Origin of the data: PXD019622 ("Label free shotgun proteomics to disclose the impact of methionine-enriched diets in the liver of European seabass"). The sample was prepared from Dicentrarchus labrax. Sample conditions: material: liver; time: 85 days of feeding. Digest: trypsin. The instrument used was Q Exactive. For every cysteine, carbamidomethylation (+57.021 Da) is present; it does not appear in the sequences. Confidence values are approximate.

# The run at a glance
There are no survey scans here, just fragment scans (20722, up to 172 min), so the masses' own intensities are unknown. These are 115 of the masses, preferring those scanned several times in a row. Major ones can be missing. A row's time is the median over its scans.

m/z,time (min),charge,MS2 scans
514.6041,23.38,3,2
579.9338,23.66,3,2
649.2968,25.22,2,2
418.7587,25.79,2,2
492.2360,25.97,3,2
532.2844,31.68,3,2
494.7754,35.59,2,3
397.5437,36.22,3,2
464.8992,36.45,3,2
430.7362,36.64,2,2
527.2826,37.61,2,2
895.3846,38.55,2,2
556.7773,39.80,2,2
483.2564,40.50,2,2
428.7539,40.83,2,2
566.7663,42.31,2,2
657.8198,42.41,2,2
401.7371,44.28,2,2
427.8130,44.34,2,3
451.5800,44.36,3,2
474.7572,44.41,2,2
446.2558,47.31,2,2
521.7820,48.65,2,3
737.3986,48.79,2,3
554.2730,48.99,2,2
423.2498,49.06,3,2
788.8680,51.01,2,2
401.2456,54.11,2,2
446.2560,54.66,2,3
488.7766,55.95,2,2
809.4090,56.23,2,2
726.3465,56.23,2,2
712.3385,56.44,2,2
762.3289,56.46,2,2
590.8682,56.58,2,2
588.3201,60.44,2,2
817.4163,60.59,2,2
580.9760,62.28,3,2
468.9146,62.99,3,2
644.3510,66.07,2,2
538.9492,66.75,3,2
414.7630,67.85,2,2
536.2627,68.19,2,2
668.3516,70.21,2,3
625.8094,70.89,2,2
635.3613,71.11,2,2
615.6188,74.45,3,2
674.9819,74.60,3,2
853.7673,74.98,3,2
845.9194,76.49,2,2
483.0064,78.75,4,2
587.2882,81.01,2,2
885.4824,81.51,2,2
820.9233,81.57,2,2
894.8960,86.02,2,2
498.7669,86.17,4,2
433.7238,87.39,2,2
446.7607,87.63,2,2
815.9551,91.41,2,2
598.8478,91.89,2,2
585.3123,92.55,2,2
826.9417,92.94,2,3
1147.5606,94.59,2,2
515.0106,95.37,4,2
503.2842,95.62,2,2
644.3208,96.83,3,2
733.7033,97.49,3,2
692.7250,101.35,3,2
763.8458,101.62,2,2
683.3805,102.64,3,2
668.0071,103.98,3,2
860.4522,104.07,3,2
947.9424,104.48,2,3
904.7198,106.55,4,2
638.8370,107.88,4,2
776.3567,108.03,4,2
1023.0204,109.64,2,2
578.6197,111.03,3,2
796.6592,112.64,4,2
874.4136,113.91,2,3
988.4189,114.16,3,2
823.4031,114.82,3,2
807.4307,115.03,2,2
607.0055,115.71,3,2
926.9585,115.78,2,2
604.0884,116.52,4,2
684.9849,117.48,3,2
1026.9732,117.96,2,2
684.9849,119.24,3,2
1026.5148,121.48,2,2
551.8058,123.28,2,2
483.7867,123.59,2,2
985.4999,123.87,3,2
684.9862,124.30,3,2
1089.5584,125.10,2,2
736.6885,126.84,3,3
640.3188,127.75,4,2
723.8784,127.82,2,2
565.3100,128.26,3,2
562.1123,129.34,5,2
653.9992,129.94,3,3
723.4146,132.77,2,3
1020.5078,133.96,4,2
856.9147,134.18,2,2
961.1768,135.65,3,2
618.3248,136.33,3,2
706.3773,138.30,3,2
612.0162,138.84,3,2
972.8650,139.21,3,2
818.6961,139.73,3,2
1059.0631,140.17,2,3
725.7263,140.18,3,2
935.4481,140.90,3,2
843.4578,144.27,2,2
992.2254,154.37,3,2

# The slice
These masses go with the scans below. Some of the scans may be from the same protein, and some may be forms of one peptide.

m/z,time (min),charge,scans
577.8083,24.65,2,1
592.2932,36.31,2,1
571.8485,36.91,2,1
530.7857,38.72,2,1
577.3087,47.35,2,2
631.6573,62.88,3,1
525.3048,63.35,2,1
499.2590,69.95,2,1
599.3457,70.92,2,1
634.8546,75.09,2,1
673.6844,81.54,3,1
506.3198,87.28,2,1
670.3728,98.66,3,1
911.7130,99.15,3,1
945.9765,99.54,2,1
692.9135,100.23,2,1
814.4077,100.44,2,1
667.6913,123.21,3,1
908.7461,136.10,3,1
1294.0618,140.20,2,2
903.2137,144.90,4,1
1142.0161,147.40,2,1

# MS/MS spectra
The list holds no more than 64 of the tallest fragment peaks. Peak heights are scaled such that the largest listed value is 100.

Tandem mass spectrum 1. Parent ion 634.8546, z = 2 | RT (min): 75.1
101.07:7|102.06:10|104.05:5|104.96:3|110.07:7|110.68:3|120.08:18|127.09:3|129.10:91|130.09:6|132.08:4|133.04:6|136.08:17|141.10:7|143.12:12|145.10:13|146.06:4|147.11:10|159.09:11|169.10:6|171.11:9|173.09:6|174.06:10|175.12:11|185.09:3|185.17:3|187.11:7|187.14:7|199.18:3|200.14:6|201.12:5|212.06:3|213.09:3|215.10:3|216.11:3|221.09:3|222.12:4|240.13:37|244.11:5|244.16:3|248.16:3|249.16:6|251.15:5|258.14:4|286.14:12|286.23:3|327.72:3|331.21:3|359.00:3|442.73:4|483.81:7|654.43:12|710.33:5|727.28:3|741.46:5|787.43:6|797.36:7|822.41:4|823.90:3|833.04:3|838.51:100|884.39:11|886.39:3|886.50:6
Peak labels: nothing assigned
Assignment: not identified

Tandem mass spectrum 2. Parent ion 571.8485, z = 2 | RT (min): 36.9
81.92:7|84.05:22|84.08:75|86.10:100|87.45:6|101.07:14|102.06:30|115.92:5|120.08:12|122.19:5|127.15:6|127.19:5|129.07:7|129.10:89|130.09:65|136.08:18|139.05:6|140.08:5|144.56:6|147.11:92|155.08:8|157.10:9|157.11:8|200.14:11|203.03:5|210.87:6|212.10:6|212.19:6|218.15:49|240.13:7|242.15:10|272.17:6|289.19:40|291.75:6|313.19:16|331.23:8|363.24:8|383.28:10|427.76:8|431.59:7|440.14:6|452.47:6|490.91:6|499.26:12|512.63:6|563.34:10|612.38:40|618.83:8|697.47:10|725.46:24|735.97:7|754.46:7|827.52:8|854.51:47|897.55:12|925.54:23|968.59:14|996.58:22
Peak labels: 147.11 [y(1)]; 218.15 [y(2)]; 289.19 [y(3)]; 383.28 [b(3)]; 612.38 [b(5)]; 725.46 [b(6)]; 363.24 [b(6)(2+)]; 854.51 [b(7)]; 427.76 [b(7)(2+)]; 925.54 [b(8)]; 996.58 [b(9)]; 129.10 [y(1)-H2O]; 130.09 [y(1)-NH3]; 200.14 [y(2)-H2O]; 697.47 [a(6)]; 897.55 [a(8)]; 968.59 [a(9)]; 563.34 [parent-NH3(2+)]; 242.15 [int(QL)]; 84.05 [immonium E-H2O]; 84.08 [immonium K-NH3]; 86.10 [immonium L/I]; 101.07 [immonium Q]; 102.06 [immonium E]
Assignment: RLLTQLEAAK
Certainty: very high
Protein: Dynactin subunit 2 (DCTN2, E6ZF86)

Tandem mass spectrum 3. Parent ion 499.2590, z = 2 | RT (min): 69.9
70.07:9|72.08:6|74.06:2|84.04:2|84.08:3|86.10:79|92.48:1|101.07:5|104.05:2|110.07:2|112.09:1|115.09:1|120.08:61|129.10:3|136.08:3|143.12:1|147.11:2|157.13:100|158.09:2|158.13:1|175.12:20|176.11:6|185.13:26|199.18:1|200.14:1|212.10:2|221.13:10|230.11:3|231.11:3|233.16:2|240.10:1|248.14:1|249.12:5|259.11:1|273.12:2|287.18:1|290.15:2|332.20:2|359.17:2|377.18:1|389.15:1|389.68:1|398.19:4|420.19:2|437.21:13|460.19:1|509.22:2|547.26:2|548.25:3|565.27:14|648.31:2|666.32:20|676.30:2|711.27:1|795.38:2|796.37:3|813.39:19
Peak labels: 175.12 [y(1)]; 290.15 [y(2)]; 437.21 [y(3)]; 565.27 [y(4)]; 666.32 [y(5)]; 813.39 [y(6)]; 185.13 [b(2)]; 332.20 [b(3)]; 158.09 [y(1)-NH3]; 273.12 [y(2)-NH3]; 420.19 [y(3)-NH3]; 547.26 [y(4)-H2O]; 548.25 [y(4)-NH3]; 648.31 [y(5)-H2O]; 795.38 [y(6)-H2O]; 398.19 [y(6)-H2O(2+)]; 157.13 [a(2)]; 212.10 [int(TQ-H2O)]; 221.13 [int(FT-CO)]; 230.11 [int(TQ)]; 231.11 [int(FT-H2O)]; 249.12 [int(FT)]; 359.17 [int(FTQ-H2O)]; 377.18 [int(FTQ)]; 74.06 [immonium T]; 84.04 [immonium Q-NH3]; 86.10 [immonium L/I]; 101.07 [immonium Q]; 112.09 [immonium R-NH3]; 120.08 [immonium F]
Assignment: AIFTQFDR
Certainty: very high
Protein: Flavin-containing monooxygenase (LOC127350568, A0A8C4DID8)

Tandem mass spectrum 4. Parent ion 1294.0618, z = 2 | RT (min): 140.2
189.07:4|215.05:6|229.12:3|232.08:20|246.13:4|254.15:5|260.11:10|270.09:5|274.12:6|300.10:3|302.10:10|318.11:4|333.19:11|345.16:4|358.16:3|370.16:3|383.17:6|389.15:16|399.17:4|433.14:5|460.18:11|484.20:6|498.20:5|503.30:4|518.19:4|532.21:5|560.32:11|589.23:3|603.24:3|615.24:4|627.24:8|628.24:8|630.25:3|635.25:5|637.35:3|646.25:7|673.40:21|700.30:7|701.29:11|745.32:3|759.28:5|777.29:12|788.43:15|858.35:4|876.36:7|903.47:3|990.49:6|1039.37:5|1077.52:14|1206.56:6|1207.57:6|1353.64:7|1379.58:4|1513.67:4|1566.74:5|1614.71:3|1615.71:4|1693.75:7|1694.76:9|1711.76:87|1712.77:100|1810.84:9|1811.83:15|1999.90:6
Peak labels: 333.19 [y(2)]; 503.30 [y(4)]; 560.32 [y(5)]; 673.40 [y(6)]; 788.43 [y(7)]; 990.49 [y(9)]; 1077.52 [y(10)]; 1206.56 [y(11)]; 1353.64 [y(12)]; 1513.67 [y(13)]; 1614.71 [y(14)]; 1711.76 [y(15)]; 1810.84 [y(16)]; 232.08 [b(2)]; 345.16 [b(3)]; 460.18 [b(4)]; 589.23 [b(5)]; 646.25 [b(6)]; 777.29 [b(7)]; 876.36 [b(8)]; 1693.75 [y(15)-H2O]; 628.24 [b(6)-H2O]; 759.28 [b(7)-H2O]; 858.35 [b(8)-H2O]; 189.07 [int(GM)]; 229.12 [int(LD)]; 246.13 [int(CL-CO)]; 274.12 [int(CL)]; 300.10 [int(EGM-H2O)]; 302.10 [int(DEG)]; 318.11 [int(EGM)]; 358.16 [int(LDE)]; 389.15 [int(CLD)]; 433.14 [int(DEGM)]; 518.19 [int(CLDE)]; 635.25 [int(PTCFE)]; 1207.57 [y(11)+i]; 1615.71 [y(14)+i]; 1694.76 [y(15)-H2O+i]; 1712.77 [y(15)+i]; 1811.83 [y(16)+i]
Assignment: ACLDEGMVPTCFESSDDLGGLWK
Certainty: very high
Protein: Flavin-containing monooxygenase (LOC127350568, A0A8C4DID8)

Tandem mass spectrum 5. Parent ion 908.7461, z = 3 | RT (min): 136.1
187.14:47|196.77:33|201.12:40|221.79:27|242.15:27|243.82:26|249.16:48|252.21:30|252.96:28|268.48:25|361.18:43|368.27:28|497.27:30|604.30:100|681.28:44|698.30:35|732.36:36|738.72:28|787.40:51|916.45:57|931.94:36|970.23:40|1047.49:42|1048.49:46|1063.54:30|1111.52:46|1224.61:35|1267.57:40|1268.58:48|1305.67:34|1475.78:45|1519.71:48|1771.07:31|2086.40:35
Peak labels: 361.18 [y(3)]; 787.40 [y(8)]; 916.45 [y(9)]; 1047.49 [y(10)]; 1267.57 [y(12)]; 249.16 [a(2)]; 1048.49 [y(10)+i]; 1268.58 [y(12)+i]
Assignment: LYFAGTETATEWSGYMEGAVQAGER
Certainty: low
Protein: Amine oxidase (mao, A0A8P4KMH3), if the peptide is right

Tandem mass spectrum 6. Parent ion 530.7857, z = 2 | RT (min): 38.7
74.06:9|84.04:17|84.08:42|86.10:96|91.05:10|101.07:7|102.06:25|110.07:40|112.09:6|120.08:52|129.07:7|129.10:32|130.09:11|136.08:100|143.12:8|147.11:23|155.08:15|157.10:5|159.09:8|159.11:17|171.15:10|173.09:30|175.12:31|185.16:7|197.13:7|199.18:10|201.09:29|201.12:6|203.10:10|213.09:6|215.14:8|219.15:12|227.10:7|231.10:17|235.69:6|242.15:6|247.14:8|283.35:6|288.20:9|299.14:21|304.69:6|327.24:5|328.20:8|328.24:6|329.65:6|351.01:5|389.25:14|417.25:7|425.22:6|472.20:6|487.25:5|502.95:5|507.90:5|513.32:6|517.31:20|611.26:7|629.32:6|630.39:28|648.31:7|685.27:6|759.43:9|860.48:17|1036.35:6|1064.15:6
Peak labels: 175.12 [y(1)]; 288.20 [y(2)]; 389.25 [y(3)]; 517.31 [y(4)]; 630.39 [y(5)]; 759.43 [y(6)]; 860.48 [y(7)]; 201.09 [b(2)]; 173.09 [a(2)]; 74.06 [immonium T]; 84.04 [immonium E-H2O]; 86.10 [immonium L/I]; 101.07 [immonium Q]; 102.06 [immonium E]; 112.09 [immonium R-NH3]
Assignment: AETELQTLR
Certainty: very high
Protein: Plectin (A0A8C4ESC3)

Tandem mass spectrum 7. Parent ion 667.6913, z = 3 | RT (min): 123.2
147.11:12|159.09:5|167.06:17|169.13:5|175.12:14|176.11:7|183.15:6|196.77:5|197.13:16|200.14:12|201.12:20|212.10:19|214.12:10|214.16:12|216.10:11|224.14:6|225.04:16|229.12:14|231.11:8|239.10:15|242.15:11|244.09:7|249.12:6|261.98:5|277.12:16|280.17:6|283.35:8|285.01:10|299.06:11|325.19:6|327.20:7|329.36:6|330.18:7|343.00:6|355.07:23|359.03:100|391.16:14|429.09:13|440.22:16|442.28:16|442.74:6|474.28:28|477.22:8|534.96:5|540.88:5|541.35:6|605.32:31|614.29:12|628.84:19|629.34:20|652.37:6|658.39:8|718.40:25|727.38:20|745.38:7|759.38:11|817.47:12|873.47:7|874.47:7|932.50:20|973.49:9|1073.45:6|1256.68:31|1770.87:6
Peak labels: 147.11 [y(1)]; 474.28 [y(5)]; 605.32 [y(6)]; 718.40 [y(7)]; 817.47 [y(8)]; 932.50 [y(9)]; 1256.68 [y(12)]; 628.84 [y(12)(2+)]; 242.15 [b(2)]; 745.38 [b(6)]; 224.14 [b(2)-H2O]; 614.29 [b(5)-H2O]; 727.38 [b(6)-H2O]; 214.16 [a(2)]; 325.19 [int(NIP)]; 391.16 [int(FEN)]; 440.22 [int(PNID)]; 652.37 [int(PNIDVI)]; 629.34 [y(12)(2+)+i]
Assignment: QLFENIPNIDVIMGGGRK
Certainty: high
Protein: Alkaline phosphatase (alpl, A0A8C4HVE8)

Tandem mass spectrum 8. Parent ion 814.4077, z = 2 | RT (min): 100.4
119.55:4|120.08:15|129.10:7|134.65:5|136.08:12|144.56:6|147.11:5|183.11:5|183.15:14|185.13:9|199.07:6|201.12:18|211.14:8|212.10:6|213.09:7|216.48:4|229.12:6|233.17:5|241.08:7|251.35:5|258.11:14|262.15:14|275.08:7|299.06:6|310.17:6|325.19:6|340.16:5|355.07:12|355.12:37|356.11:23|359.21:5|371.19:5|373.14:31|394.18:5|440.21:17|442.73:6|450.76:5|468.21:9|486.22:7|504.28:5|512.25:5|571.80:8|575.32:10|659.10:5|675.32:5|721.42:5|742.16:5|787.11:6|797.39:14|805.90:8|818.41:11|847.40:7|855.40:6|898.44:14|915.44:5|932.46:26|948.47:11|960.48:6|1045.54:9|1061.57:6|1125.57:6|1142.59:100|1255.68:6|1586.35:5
Peak labels: 262.15 [y(2)]; 504.28 [y(4)]; 575.32 [y(5)]; 818.41 [y(7)]; 932.46 [y(8)]; 1045.54 [y(9)]; 1142.59 [y(10)]; 571.80 [y(10)(2+)]; 1255.68 [y(11)]; 258.11 [b(2)]; 373.14 [b(3)]; 486.22 [b(4)]; 915.44 [y(8)-NH3]; 1125.57 [y(10)-NH3]; 241.08 [b(2)-NH3]; 355.12 [b(3)-H2O]; 356.11 [b(3)-NH3]; 468.21 [b(4)-H2O]; 805.90 [parent-NH3(2+)]; 183.15 [int(IP-CO)]; 185.13 [int(AI)]; 201.12 [int(DI-CO)]; 211.14 [int(IP)]; 229.12 [int(DI)]; 325.19 [int(PIN)]
Assignment: QEDIPINGWAIESR
Certainty: very high
Protein: Propionyl-CoA carboxylase alpha chain, mitochondrial (pcca, A0A8C4IAB3)

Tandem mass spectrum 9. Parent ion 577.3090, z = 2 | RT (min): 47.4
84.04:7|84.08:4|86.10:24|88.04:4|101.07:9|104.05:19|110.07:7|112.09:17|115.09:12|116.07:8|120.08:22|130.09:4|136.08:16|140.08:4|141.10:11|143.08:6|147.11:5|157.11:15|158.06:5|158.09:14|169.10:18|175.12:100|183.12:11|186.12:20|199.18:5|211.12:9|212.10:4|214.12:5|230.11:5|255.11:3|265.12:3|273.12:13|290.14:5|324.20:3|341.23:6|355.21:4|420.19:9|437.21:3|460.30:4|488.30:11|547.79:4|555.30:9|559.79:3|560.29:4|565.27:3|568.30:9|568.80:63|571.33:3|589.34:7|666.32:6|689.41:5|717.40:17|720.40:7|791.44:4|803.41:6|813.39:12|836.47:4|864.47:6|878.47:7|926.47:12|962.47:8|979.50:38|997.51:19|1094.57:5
Against scan 3, the neutral mass is about 156.10 Da heavier. Shared peaks include that scan's y(1), y(2), y(3), y(4), y(5) and y(6). Shifted by that mass: scan 3's b(2) to 341.23 (b(3) here), b(3) to 488.30 (b(4) here).
Peak labels: 175.12 [y(1)]; 290.14 [y(2)]; 437.21 [y(3)]; 565.27 [y(4)]; 666.32 [y(5)]; 813.39 [y(6)]; 926.47 [y(7)]; 997.51 [y(8)]; 341.23 [b(3)]; 488.30 [b(4)]; 589.34 [b(5)]; 717.40 [b(6)]; 864.47 [b(7)]; 979.50 [b(8)]; 157.11 [y(1)-H2O]; 158.09 [y(1)-NH3]; 273.12 [y(2)-NH3]; 420.19 [y(3)-NH3]; 211.12 [b(2)-NH3]; 324.20 [b(3)-NH3]; 571.33 [b(5)-H2O]; 962.47 [b(8)-NH3]; 460.30 [a(4)]; 689.41 [a(6)]; 836.47 [a(7)]; 568.30 [parent-H2O(2+)]; 568.80 [parent-NH3(2+)]; 212.10 [int(TQ-H2O)]; 230.11 [int(TQ)]; 84.04 [immonium Q-NH3]; 86.10 [immonium L/I]; 88.04 [immonium D]; 101.07 [immonium Q]; 112.09 [immonium R-NH3]; 120.08 [immonium F]
Assignment: RAIFTQFDR
Certainty: very high
Protein: Flavin-containing monooxygenase (LOC127350568, A0A8C4DID8)

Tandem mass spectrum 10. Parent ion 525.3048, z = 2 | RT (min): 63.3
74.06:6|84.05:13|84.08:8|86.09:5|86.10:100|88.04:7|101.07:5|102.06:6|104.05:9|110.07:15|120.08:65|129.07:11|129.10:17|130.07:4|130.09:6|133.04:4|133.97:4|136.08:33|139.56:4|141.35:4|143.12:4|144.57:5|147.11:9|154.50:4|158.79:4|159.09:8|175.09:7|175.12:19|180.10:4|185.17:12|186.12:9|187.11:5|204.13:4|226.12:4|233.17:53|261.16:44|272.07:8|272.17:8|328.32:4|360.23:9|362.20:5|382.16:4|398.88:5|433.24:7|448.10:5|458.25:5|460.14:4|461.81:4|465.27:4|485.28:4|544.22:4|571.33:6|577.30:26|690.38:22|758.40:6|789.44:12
Peak labels: 147.11 [y(1)]; 204.13 [y(2)]; 362.20 [y(4)]; 433.24 [y(5)]; 577.30 [y(7)]; 690.38 [y(8)]; 789.44 [y(9)]; 261.16 [b(2)]; 360.23 [b(3)]; 129.10 [y(1)-H2O]; 130.09 [y(1)-NH3]; 186.12 [y(2)-H2O]; 187.11 [y(2)-NH3]; 233.17 [a(2)]; 101.07 [int(AG-CO)]; 129.07 [int(AG)]; 74.06 [immonium T]; 84.08 [immonium K-NH3]; 86.10 [immonium L/I]; 120.08 [immonium F]
Assignment: FLVIGSAGTGK
Certainty: very high
Protein: Ras-related protein Rab-4 (rab4b, A0A8P4KCT3)

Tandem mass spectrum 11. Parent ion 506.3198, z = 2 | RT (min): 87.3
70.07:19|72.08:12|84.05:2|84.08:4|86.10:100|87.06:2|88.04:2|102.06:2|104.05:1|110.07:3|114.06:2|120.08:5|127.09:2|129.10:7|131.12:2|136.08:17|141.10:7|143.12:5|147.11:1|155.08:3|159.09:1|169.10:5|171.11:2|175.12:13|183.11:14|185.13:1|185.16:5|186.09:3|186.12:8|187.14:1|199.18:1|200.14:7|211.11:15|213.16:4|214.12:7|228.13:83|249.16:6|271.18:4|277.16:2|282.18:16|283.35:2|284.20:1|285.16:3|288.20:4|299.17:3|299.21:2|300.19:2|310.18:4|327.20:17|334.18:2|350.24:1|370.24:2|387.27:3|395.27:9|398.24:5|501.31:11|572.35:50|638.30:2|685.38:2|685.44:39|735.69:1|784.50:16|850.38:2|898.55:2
Peak labels: 175.12 [y(1)]; 288.20 [y(2)]; 387.27 [y(3)]; 501.31 [y(4)]; 572.35 [y(5)]; 685.44 [y(6)]; 784.50 [y(7)]; 898.55 [y(8)]; 228.13 [b(2)]; 327.20 [b(3)]; 271.18 [y(2)-NH3]; 370.24 [y(3)-NH3]; 211.11 [b(2)-NH3]; 310.18 [b(3)-NH3]; 200.14 [a(2)]; 299.21 [a(3)]; 185.13 [int(LA)]; 185.16 [int(VL-CO)]; 186.09 [int(AN)]; 186.12 [int(NV-CO)]; 213.16 [int(VL)]; 214.12 [int(NV)]; 284.20 [int(VLA)]; 285.16 [int(ANV)]; 299.17 [int(LAN)]; 398.24 [int(NVLA)]; 72.08 [immonium V]; 86.10 [immonium L/I]; 87.06 [immonium N]
Assignment: LNVLANVIR
Certainty: very high
Protein: 2-oxoglutarate dehydrogenase complex component E1 (OGDH, A0A8P4FZA4)

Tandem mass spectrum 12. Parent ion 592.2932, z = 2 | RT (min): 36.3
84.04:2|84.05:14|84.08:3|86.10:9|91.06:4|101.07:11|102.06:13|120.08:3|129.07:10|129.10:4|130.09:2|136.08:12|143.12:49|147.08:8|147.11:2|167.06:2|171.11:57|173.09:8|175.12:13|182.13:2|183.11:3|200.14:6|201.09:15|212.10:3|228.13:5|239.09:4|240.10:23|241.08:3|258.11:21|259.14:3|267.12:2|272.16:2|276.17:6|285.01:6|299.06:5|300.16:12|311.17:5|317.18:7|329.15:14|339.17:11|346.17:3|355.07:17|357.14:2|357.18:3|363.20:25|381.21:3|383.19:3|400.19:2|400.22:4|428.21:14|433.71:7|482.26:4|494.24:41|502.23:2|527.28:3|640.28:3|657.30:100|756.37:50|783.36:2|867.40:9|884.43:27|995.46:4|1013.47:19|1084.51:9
Peak labels: 175.12 [y(1)]; 276.17 [y(2)]; 363.20 [y(3)]; 494.24 [y(4)]; 657.30 [y(5)]; 756.37 [y(6)]; 884.43 [y(7)]; 1013.47 [y(8)]; 1084.51 [y(9)]; 171.11 [b(2)]; 300.16 [b(3)]; 428.21 [b(4)]; 527.28 [b(5)]; 259.14 [y(2)-NH3]; 346.17 [y(3)-NH3]; 640.28 [y(5)-NH3]; 867.40 [y(7)-NH3]; 433.71 [y(7)-H2O(2+)]; 995.46 [y(8)-H2O]; 143.12 [a(2)]; 272.16 [a(3)]; 400.22 [a(4)]; 173.09 [int(AE-CO)]; 200.14 [int(QV-CO)]; 201.09 [int(AE)]; 228.13 [int(QV)]; 240.10 [int(EQ-H2O)]; 258.11 [int(EQ)]; 329.15 [int(AEQ)]; 339.17 [int(EQV-H2O)]; 357.18 [int(EQV)]; 84.05 [immonium E-H2O]; 101.07 [immonium Q]; 102.06 [immonium E]; 136.08 [immonium Y]
Assignment: VAEQVYMSTR
Certainty: very high
Protein: Flavin-containing monooxygenase (LOC127350568, A0A8C4DID8)

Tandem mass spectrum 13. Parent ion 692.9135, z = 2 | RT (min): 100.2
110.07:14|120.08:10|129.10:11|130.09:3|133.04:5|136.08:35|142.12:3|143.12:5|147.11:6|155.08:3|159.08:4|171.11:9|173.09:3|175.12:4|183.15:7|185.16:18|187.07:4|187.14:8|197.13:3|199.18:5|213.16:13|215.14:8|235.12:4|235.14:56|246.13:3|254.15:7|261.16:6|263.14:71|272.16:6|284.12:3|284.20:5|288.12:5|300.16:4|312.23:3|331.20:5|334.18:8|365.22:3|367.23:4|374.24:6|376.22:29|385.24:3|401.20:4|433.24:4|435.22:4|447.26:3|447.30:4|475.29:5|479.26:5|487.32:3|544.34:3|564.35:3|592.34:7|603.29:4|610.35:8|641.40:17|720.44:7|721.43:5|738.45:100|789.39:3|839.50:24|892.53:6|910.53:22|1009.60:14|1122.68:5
Peak labels: 147.11 [y(1)]; 374.24 [y(3)]; 487.32 [y(4)]; 544.34 [y(5)]; 641.40 [y(6)]; 738.45 [y(7)]; 839.50 [y(8)]; 910.53 [y(9)]; 1009.60 [y(10)]; 1122.68 [y(11)]; 263.14 [b(2)]; 376.22 [b(3)]; 475.29 [b(4)]; 129.10 [y(1)-H2O]; 130.09 [y(1)-NH3]; 721.43 [y(7)-NH3]; 892.53 [y(9)-H2O]; 447.26 [y(9)-NH3(2+)]; 235.14 [a(2)]; 447.30 [a(4)]; 143.12 [int(VA-CO)]; 155.08 [int(PG)]; 171.11 [int(VA)]; 173.09 [int(AT)]; 185.16 [int(VI-CO)]; 213.16 [int(VI)]; 254.15 [int(VAT-H2O)]; 272.16 [int(VAT)]; 284.20 [int(IVA)]; 312.23 [int(VIV)]; 365.22 [int(PPGL)]; 385.24 [int(IVAT)]; 479.26 [int(PPGLN)]; 592.34 [int(PPGLNL)]; 136.08 [immonium Y]
Assignment: YVIVATPPGLNLK
Certainty: very high
Protein: Amine oxidase (mao, A0A8P4KMH3)

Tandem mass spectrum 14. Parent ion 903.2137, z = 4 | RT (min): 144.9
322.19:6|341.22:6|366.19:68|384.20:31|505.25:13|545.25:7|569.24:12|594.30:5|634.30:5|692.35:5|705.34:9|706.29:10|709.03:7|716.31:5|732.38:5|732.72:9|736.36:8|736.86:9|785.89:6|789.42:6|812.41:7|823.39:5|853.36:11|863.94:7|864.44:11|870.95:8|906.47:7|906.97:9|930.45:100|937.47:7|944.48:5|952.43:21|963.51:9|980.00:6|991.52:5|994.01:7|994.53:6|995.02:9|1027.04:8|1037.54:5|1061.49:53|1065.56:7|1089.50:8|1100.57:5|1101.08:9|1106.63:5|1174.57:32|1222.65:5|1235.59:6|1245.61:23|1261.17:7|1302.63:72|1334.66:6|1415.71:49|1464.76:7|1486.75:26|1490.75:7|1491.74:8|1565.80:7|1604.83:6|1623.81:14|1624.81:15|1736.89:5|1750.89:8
Peak labels: 505.25 [y(4)]; 634.30 [y(5)]; 705.34 [y(6)]; 930.45 [y(8)]; 1061.49 [y(9)]; 1174.57 [y(10)]; 1245.61 [y(11)]; 1302.63 [y(12)]; 1415.71 [y(13)]; 1486.75 [y(14)]; 1623.81 [y(15)]; 812.41 [y(15)(2+)]; 1736.89 [y(16)]; 1261.17 [y(24)(2+)]; 384.20 [b(3)]; 692.35 [b(6)]; 823.39 [b(7)]; 952.43 [b(8)]; 1089.50 [b(9)]; 545.25 [b(9)(2+)]; 736.36 [b(13)(2+)]; 785.89 [b(14)(2+)]; 863.94 [b(16)(2+)]; 937.47 [b(17)(2+)]; 994.01 [b(18)(2+)]; 732.38 [b(20)(3+)]; 366.19 [b(3)-H2O]; 322.19 [int(IHA)]; 569.24 [int(PPNME)]; 706.29 [int(PPNMEH)]; 732.72 [b(20)(3+)+i]; 736.86 [b(13)(2+)+i]; 864.44 [b(16)(2+)+i]; 1624.81 [y(15)+i]
Assignment: HVFPPNMEHPTLAVVGFIHALGAIMPQAEMQAR
Certainty: very high
Protein: Flavin-containing monooxygenase (LOC127350568, A0A8C4DID8)

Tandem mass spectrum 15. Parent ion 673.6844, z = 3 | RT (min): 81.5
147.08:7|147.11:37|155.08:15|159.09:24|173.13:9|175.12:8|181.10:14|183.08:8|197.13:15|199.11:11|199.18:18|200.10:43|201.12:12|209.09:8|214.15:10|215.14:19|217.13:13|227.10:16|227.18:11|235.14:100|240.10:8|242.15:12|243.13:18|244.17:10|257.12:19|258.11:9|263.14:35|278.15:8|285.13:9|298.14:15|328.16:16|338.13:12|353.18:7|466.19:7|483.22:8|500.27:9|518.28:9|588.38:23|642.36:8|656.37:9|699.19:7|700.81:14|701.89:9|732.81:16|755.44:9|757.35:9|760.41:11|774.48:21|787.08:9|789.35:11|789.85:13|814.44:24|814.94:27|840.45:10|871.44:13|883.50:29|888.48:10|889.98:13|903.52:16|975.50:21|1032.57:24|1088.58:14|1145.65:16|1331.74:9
Peak labels: 147.11 [y(1)]; 588.38 [y(5)]; 774.48 [y(7)]; 903.52 [y(8)]; 1032.57 [y(9)]; 1145.65 [y(10)]; 814.44 [y(15)(2+)]; 263.14 [b(2)]; 235.14 [a(2)]; 240.10 [int(EAG-H2O)]; 257.12 [int(AGQ)]; 258.11 [int(EAG)]; 298.14 [int(PEA)]; 483.22 [int(PEAGQ)]; 814.94 [y(15)(2+)+i]
Assignment: YVEPEAGQLEESVATLRK
Certainty: high
Protein: MICOS complex subunit (A0A8C4EGE2)

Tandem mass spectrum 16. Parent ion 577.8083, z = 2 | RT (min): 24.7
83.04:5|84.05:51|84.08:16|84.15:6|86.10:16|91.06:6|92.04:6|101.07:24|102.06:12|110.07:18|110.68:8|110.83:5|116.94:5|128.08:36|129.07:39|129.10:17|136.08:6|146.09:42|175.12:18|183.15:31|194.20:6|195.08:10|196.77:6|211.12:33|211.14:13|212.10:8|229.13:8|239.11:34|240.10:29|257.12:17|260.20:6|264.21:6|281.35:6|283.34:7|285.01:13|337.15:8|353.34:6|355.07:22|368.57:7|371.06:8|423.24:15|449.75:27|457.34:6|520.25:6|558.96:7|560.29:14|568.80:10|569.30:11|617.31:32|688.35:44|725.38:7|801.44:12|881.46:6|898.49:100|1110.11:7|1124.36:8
Peak labels: 175.12 [y(1)]; 423.24 [y(3)]; 560.29 [y(4)]; 617.31 [y(5)]; 688.35 [y(6)]; 801.44 [y(7)]; 898.49 [y(8)]; 449.75 [y(8)(2+)]; 257.12 [b(2)]; 881.46 [y(8)-NH3]; 239.11 [b(2)-H2O]; 240.10 [b(2)-NH3]; 337.15 [b(3)-NH3]; 101.07 [a(1)]; 229.13 [a(2)]; 568.80 [parent-H2O(2+)]; 129.07 [int(AG)]; 183.15 [int(PL-CO)]; 211.14 [int(PL)]; 84.05 [immonium Q-NH3]; 86.10 [immonium L/I]; 110.07 [immonium H]; 569.30 [parent-H2O(2+)+i]
Assignment: QQPLAGHTFR
Certainty: very high
Protein: Regucalcin (rgn, A0A8P4GAU6)

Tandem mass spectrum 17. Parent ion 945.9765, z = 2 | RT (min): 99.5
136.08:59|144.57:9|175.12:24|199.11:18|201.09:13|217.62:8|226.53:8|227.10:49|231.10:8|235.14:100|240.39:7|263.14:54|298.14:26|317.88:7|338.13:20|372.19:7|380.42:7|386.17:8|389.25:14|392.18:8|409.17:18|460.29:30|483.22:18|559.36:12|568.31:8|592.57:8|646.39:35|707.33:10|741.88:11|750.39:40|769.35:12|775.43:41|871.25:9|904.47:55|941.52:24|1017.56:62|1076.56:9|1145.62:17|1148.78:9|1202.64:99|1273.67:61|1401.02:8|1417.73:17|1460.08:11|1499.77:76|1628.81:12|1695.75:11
Compared with scan 15, this peptide measures about 128.09 Da lighter. Shared peaks include that scan's b(2). Moved by the same mass: that scan's y(5) to 460.29 (y(4) here), y(7) to 646.39 (y(6) here), y(8) to 775.43 (y(7) here), y(9) to 904.47 (y(8) here), y(10) to 1017.56 (y(9) here).
Peak labels: 175.12 [y(1)]; 389.25 [y(3)]; 460.29 [y(4)]; 559.36 [y(5)]; 646.39 [y(6)]; 775.43 [y(7)]; 904.47 [y(8)]; 1017.56 [y(9)]; 1145.62 [y(10)]; 1202.64 [y(11)]; 1273.67 [y(12)]; 1499.77 [y(14)]; 750.39 [y(14)(2+)]; 1628.81 [y(15)]; 263.14 [b(2)]; 392.18 [b(3)]; 741.88 [y(14)-NH3(2+)]; 235.14 [a(2)]; 199.11 [int(EP-CO)]; 201.09 [int(EA)]; 227.10 [int(EP)]; 298.14 [int(PEA)]; 386.17 [int(EAGQ)]; 483.22 [int(PEAGQ)]; 136.08 [immonium Y]
Assignment: YVEPEAGQLEESVATLR
Certainty: very high
Protein: MICOS complex subunit (A0A8C4EGE2)

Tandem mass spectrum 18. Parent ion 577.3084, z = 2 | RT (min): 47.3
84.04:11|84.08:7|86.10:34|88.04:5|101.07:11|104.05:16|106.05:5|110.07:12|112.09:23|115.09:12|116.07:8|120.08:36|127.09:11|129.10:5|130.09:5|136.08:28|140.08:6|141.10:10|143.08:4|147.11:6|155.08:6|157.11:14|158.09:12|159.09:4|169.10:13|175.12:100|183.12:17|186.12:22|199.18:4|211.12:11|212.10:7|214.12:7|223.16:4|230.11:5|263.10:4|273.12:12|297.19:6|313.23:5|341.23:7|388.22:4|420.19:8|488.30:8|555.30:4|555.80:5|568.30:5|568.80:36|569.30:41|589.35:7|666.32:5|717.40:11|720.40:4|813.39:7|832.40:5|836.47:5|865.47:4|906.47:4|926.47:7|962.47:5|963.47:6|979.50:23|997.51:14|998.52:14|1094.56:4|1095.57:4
The same precursor as scan 9 and at about the same time. Recurring here: that scan's b(5), b(6), b(8), y(1), y(5), y(6), y(7) and y(8).
Peak labels: 175.12 [y(1)]; 666.32 [y(5)]; 813.39 [y(6)]; 926.47 [y(7)]; 997.51 [y(8)]; 341.23 [b(3)]; 488.30 [b(4)]; 589.35 [b(5)]; 717.40 [b(6)]; 979.50 [b(8)]; 157.11 [y(1)-H2O]; 158.09 [y(1)-NH3]; 273.12 [y(2)-NH3]; 420.19 [y(3)-NH3]; 211.12 [b(2)-NH3]; 962.47 [b(8)-NH3]; 313.23 [a(3)]; 568.30 [parent-H2O(2+)]; 568.80 [parent-NH3(2+)]; 212.10 [int(TQ-H2O)]; 230.11 [int(TQ)]; 263.10 [int(FD)]; 84.04 [immonium Q-NH3]; 86.10 [immonium L/I]; 88.04 [immonium D]; 101.07 [immonium Q]; 112.09 [immonium R-NH3]; 120.08 [immonium F]; 569.30 [parent-NH3(2+)+i]; 998.52 [y(8)+i]
Assignment: RAIFTQFDR
Certainty: very high
Protein: Flavin-containing monooxygenase (LOC127350568, A0A8C4DID8)

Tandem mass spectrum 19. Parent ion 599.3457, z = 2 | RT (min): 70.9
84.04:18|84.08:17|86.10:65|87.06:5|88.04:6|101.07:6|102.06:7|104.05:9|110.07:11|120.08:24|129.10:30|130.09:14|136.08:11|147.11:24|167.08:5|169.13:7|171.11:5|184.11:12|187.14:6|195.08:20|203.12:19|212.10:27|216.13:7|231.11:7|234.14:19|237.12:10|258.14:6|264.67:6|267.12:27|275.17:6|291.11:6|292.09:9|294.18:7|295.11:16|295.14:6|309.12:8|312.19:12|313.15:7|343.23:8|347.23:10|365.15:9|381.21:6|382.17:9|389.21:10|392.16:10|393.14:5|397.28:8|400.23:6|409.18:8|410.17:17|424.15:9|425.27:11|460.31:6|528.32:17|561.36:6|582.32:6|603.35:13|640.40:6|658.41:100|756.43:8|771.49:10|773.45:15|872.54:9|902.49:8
Peak labels: 147.11 [y(1)]; 234.14 [y(2)]; 347.23 [y(3)]; 460.31 [y(4)]; 561.36 [y(5)]; 658.41 [y(6)]; 771.49 [y(7)]; 872.54 [y(8)]; 212.10 [b(2)]; 129.10 [y(1)-H2O]; 130.09 [y(1)-NH3]; 216.13 [y(2)-H2O]; 640.40 [y(6)-H2O]; 195.08 [b(2)-NH3]; 309.12 [b(3)-NH3]; 409.18 [b(4)-H2O]; 410.17 [b(4)-NH3]; 87.06 [a(1)]; 184.11 [a(2)]; 294.18 [int(TIP-H2O)]; 295.14 [int(PNT-H2O)]; 312.19 [int(TIP)]; 313.15 [int(PNT)]; 425.27 [int(IPTL)]; 84.08 [immonium K-NH3]; 86.10 [immonium L/I]
Assignment: NPNTIPTLLSK
Certainty: very high
Protein: Flavin-containing monooxygenase (LOC127350568, A0A8C4DID8)
Probably mixed in: M[+15.9949]FEGLTLNQK (2+), giving 275.17 [y(2)]; 295.11 [b(2)]; 389.21 [y(3)]; 424.15 [b(3)]; 603.35 [y(5)]; 773.45 [y(7)]; 902.49 [y(8)]

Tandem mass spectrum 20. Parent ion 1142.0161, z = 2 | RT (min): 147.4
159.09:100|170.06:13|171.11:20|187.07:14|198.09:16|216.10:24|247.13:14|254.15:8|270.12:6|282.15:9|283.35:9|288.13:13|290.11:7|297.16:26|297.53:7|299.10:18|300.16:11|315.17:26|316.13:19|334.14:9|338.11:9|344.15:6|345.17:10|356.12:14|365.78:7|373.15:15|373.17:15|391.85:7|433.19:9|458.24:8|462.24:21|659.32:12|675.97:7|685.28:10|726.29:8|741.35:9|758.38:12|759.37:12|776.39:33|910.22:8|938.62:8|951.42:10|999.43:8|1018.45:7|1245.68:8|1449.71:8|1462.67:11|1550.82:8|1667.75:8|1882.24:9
Peak labels: nothing assigned
Assignment: no peptide assigned

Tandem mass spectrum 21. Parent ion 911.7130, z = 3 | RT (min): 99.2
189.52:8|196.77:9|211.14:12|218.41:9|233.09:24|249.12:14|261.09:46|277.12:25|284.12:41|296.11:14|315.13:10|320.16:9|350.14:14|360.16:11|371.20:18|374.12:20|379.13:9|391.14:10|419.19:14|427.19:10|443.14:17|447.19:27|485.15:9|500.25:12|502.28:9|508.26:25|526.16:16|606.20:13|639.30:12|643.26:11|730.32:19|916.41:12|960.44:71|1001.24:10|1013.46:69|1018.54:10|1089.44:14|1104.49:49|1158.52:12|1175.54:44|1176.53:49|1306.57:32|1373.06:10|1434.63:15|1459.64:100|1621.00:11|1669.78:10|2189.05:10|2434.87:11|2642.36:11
Peak labels: 371.20 [y(3)]; 508.26 [y(4)]; 639.30 [y(5)]; 320.16 [y(5)(2+)]; 916.41 [y(7)]; 1013.46 [y(8)]; 1176.53 [y(9)]; 1459.64 [y(12)]; 730.32 [y(12)(2+)]; 1669.78 [y(14)]; 261.09 [b(2)]; 1158.52 [y(9)-H2O]; 374.12 [b(3)-H2O]; 233.09 [a(2)]; 211.14 [int(PI)]; 284.12 [int(PAD)]; 350.14 [int(SDF)]; 360.16 [int(DFP)]; 447.19 [int(SDFP)]; 526.16 [int(CYSD)]; 643.26 [int(PNYMH)]
Assignment: EMMCYSDFPIPADYPNYMHHSK
Certainty: high
Protein: Flavin-containing monooxygenase (LOC127350568, A0A8C4DID8)

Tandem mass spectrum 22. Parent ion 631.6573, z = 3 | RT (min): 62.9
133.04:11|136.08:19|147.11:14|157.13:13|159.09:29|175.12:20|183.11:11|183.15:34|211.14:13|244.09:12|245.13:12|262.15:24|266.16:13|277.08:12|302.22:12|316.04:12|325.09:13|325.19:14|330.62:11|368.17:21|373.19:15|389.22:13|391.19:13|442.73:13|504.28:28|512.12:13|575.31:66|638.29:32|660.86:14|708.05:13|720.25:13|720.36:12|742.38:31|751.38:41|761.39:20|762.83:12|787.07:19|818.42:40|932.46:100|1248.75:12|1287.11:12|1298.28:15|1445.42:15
Against scan 8, this peptide measures about 265.15 Da heavier. Recurring here: that scan's y(2), y(4), y(5), y(7) and y(8). Shifted by that mass: that scan's b(3) to 638.29 (b(5) here), b(4) to 751.38 (b(6) here).
Peak labels: 175.12 [y(1)]; 262.15 [y(2)]; 391.19 [y(3)]; 504.28 [y(4)]; 575.31 [y(5)]; 761.39 [y(6)]; 818.42 [y(7)]; 932.46 [y(8)]; 266.16 [b(2)]; 638.29 [b(5)]; 751.38 [b(6)]; 245.13 [y(2)-NH3]; 183.15 [int(IP-CO)]; 211.14 [int(IP)]; 325.19 [int(PIN)]; 159.09 [immonium W]
Assignment: HKQEDIPINGWAIESR
Certainty: very high
Protein: Propionyl-CoA carboxylase alpha chain, mitochondrial (pcca, A0A8C4IAB3)

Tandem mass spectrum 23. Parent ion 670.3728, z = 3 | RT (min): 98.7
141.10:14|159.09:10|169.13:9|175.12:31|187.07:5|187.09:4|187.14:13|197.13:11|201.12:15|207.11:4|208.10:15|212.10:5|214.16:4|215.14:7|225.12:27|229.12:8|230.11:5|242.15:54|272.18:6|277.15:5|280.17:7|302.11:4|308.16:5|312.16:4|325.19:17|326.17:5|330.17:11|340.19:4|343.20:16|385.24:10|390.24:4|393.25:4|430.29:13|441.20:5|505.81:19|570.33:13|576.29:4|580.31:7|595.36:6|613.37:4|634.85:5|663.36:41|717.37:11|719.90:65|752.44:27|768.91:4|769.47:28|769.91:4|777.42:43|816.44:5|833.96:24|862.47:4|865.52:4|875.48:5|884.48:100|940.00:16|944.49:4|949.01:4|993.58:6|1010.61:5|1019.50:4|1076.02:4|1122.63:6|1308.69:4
Peak labels: nothing assigned
Assignment: none found

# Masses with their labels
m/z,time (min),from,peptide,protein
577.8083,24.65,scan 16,QQPLAGHTFR,rgn
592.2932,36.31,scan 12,VAEQVYMSTR,Flavin-containing monooxygenase (A0A8C4DID8)
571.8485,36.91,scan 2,RLLTQLEAAK,DCTN2
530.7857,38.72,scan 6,AETELQTLR,Plectin (A0A8C4ESC3)
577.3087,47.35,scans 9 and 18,RAIFTQFDR,Flavin-containing monooxygenase (A0A8C4DID8)
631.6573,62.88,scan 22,HKQEDIPINGWAIESR,pcca
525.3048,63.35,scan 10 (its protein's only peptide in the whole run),FLVIGSAGTGK,rab4b (rests on one peptide)
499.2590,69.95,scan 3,AIFTQFDR,Flavin-containing monooxygenase (A0A8C4DID8)
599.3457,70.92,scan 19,NPNTIPTLLSK,Flavin-containing monooxygenase (A0A8C4DID8)
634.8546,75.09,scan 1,unknown,-
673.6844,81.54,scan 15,YVEPEAGQLEESVATLRK,MICOS complex subunit (A0A8C4EGE2)
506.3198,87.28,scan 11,LNVLANVIR,OGDH
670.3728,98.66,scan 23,unknown,-
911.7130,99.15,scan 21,EMMCYSDFPIPADYPNYMHHSK,Flavin-containing monooxygenase (A0A8C4DID8)
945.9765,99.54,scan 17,YVEPEAGQLEESVATLR,MICOS complex subunit (A0A8C4EGE2)
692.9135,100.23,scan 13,YVIVATPPGLNLK,mao
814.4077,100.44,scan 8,QEDIPINGWAIESR,pcca
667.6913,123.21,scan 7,QLFENIPNIDVIMGGGRK,alpl
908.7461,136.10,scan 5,LYFAGTETATEWSGYMEGAVQAGER (uncertain),"mao, if the peptide is right"
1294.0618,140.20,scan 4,ACLDEGMVPTCFESSDDLGGLWK,Flavin-containing monooxygenase (A0A8C4DID8)
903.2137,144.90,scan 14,HVFPPNMEHPTLAVVGFIHALGAIMPQAEMQAR,Flavin-containing monooxygenase (A0A8C4DID8)
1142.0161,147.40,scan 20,unknown,-

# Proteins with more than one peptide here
- Scans 3, 4, 9, 12, 14, 18, 19 and 21: 7 peptides of Flavin-containing monooxygenase (LOC127350568, A0A8C4DID8). These scans cover residues 20-42, 65-86, 207-216, 356-388, 487-495 and 537-547 of its 553 residues.
- Scans 8 and 22: 2 peptides of Propionyl-CoA carboxylase alpha chain, mitochondrial (pcca, A0A8C4IAB3). These scans cover residues 343-358 of its 687 residues.
- Scans 15 and 17: 2 peptides of MICOS complex subunit (A0A8C4EGE2). These scans cover residues 62-79 of its 207 residues.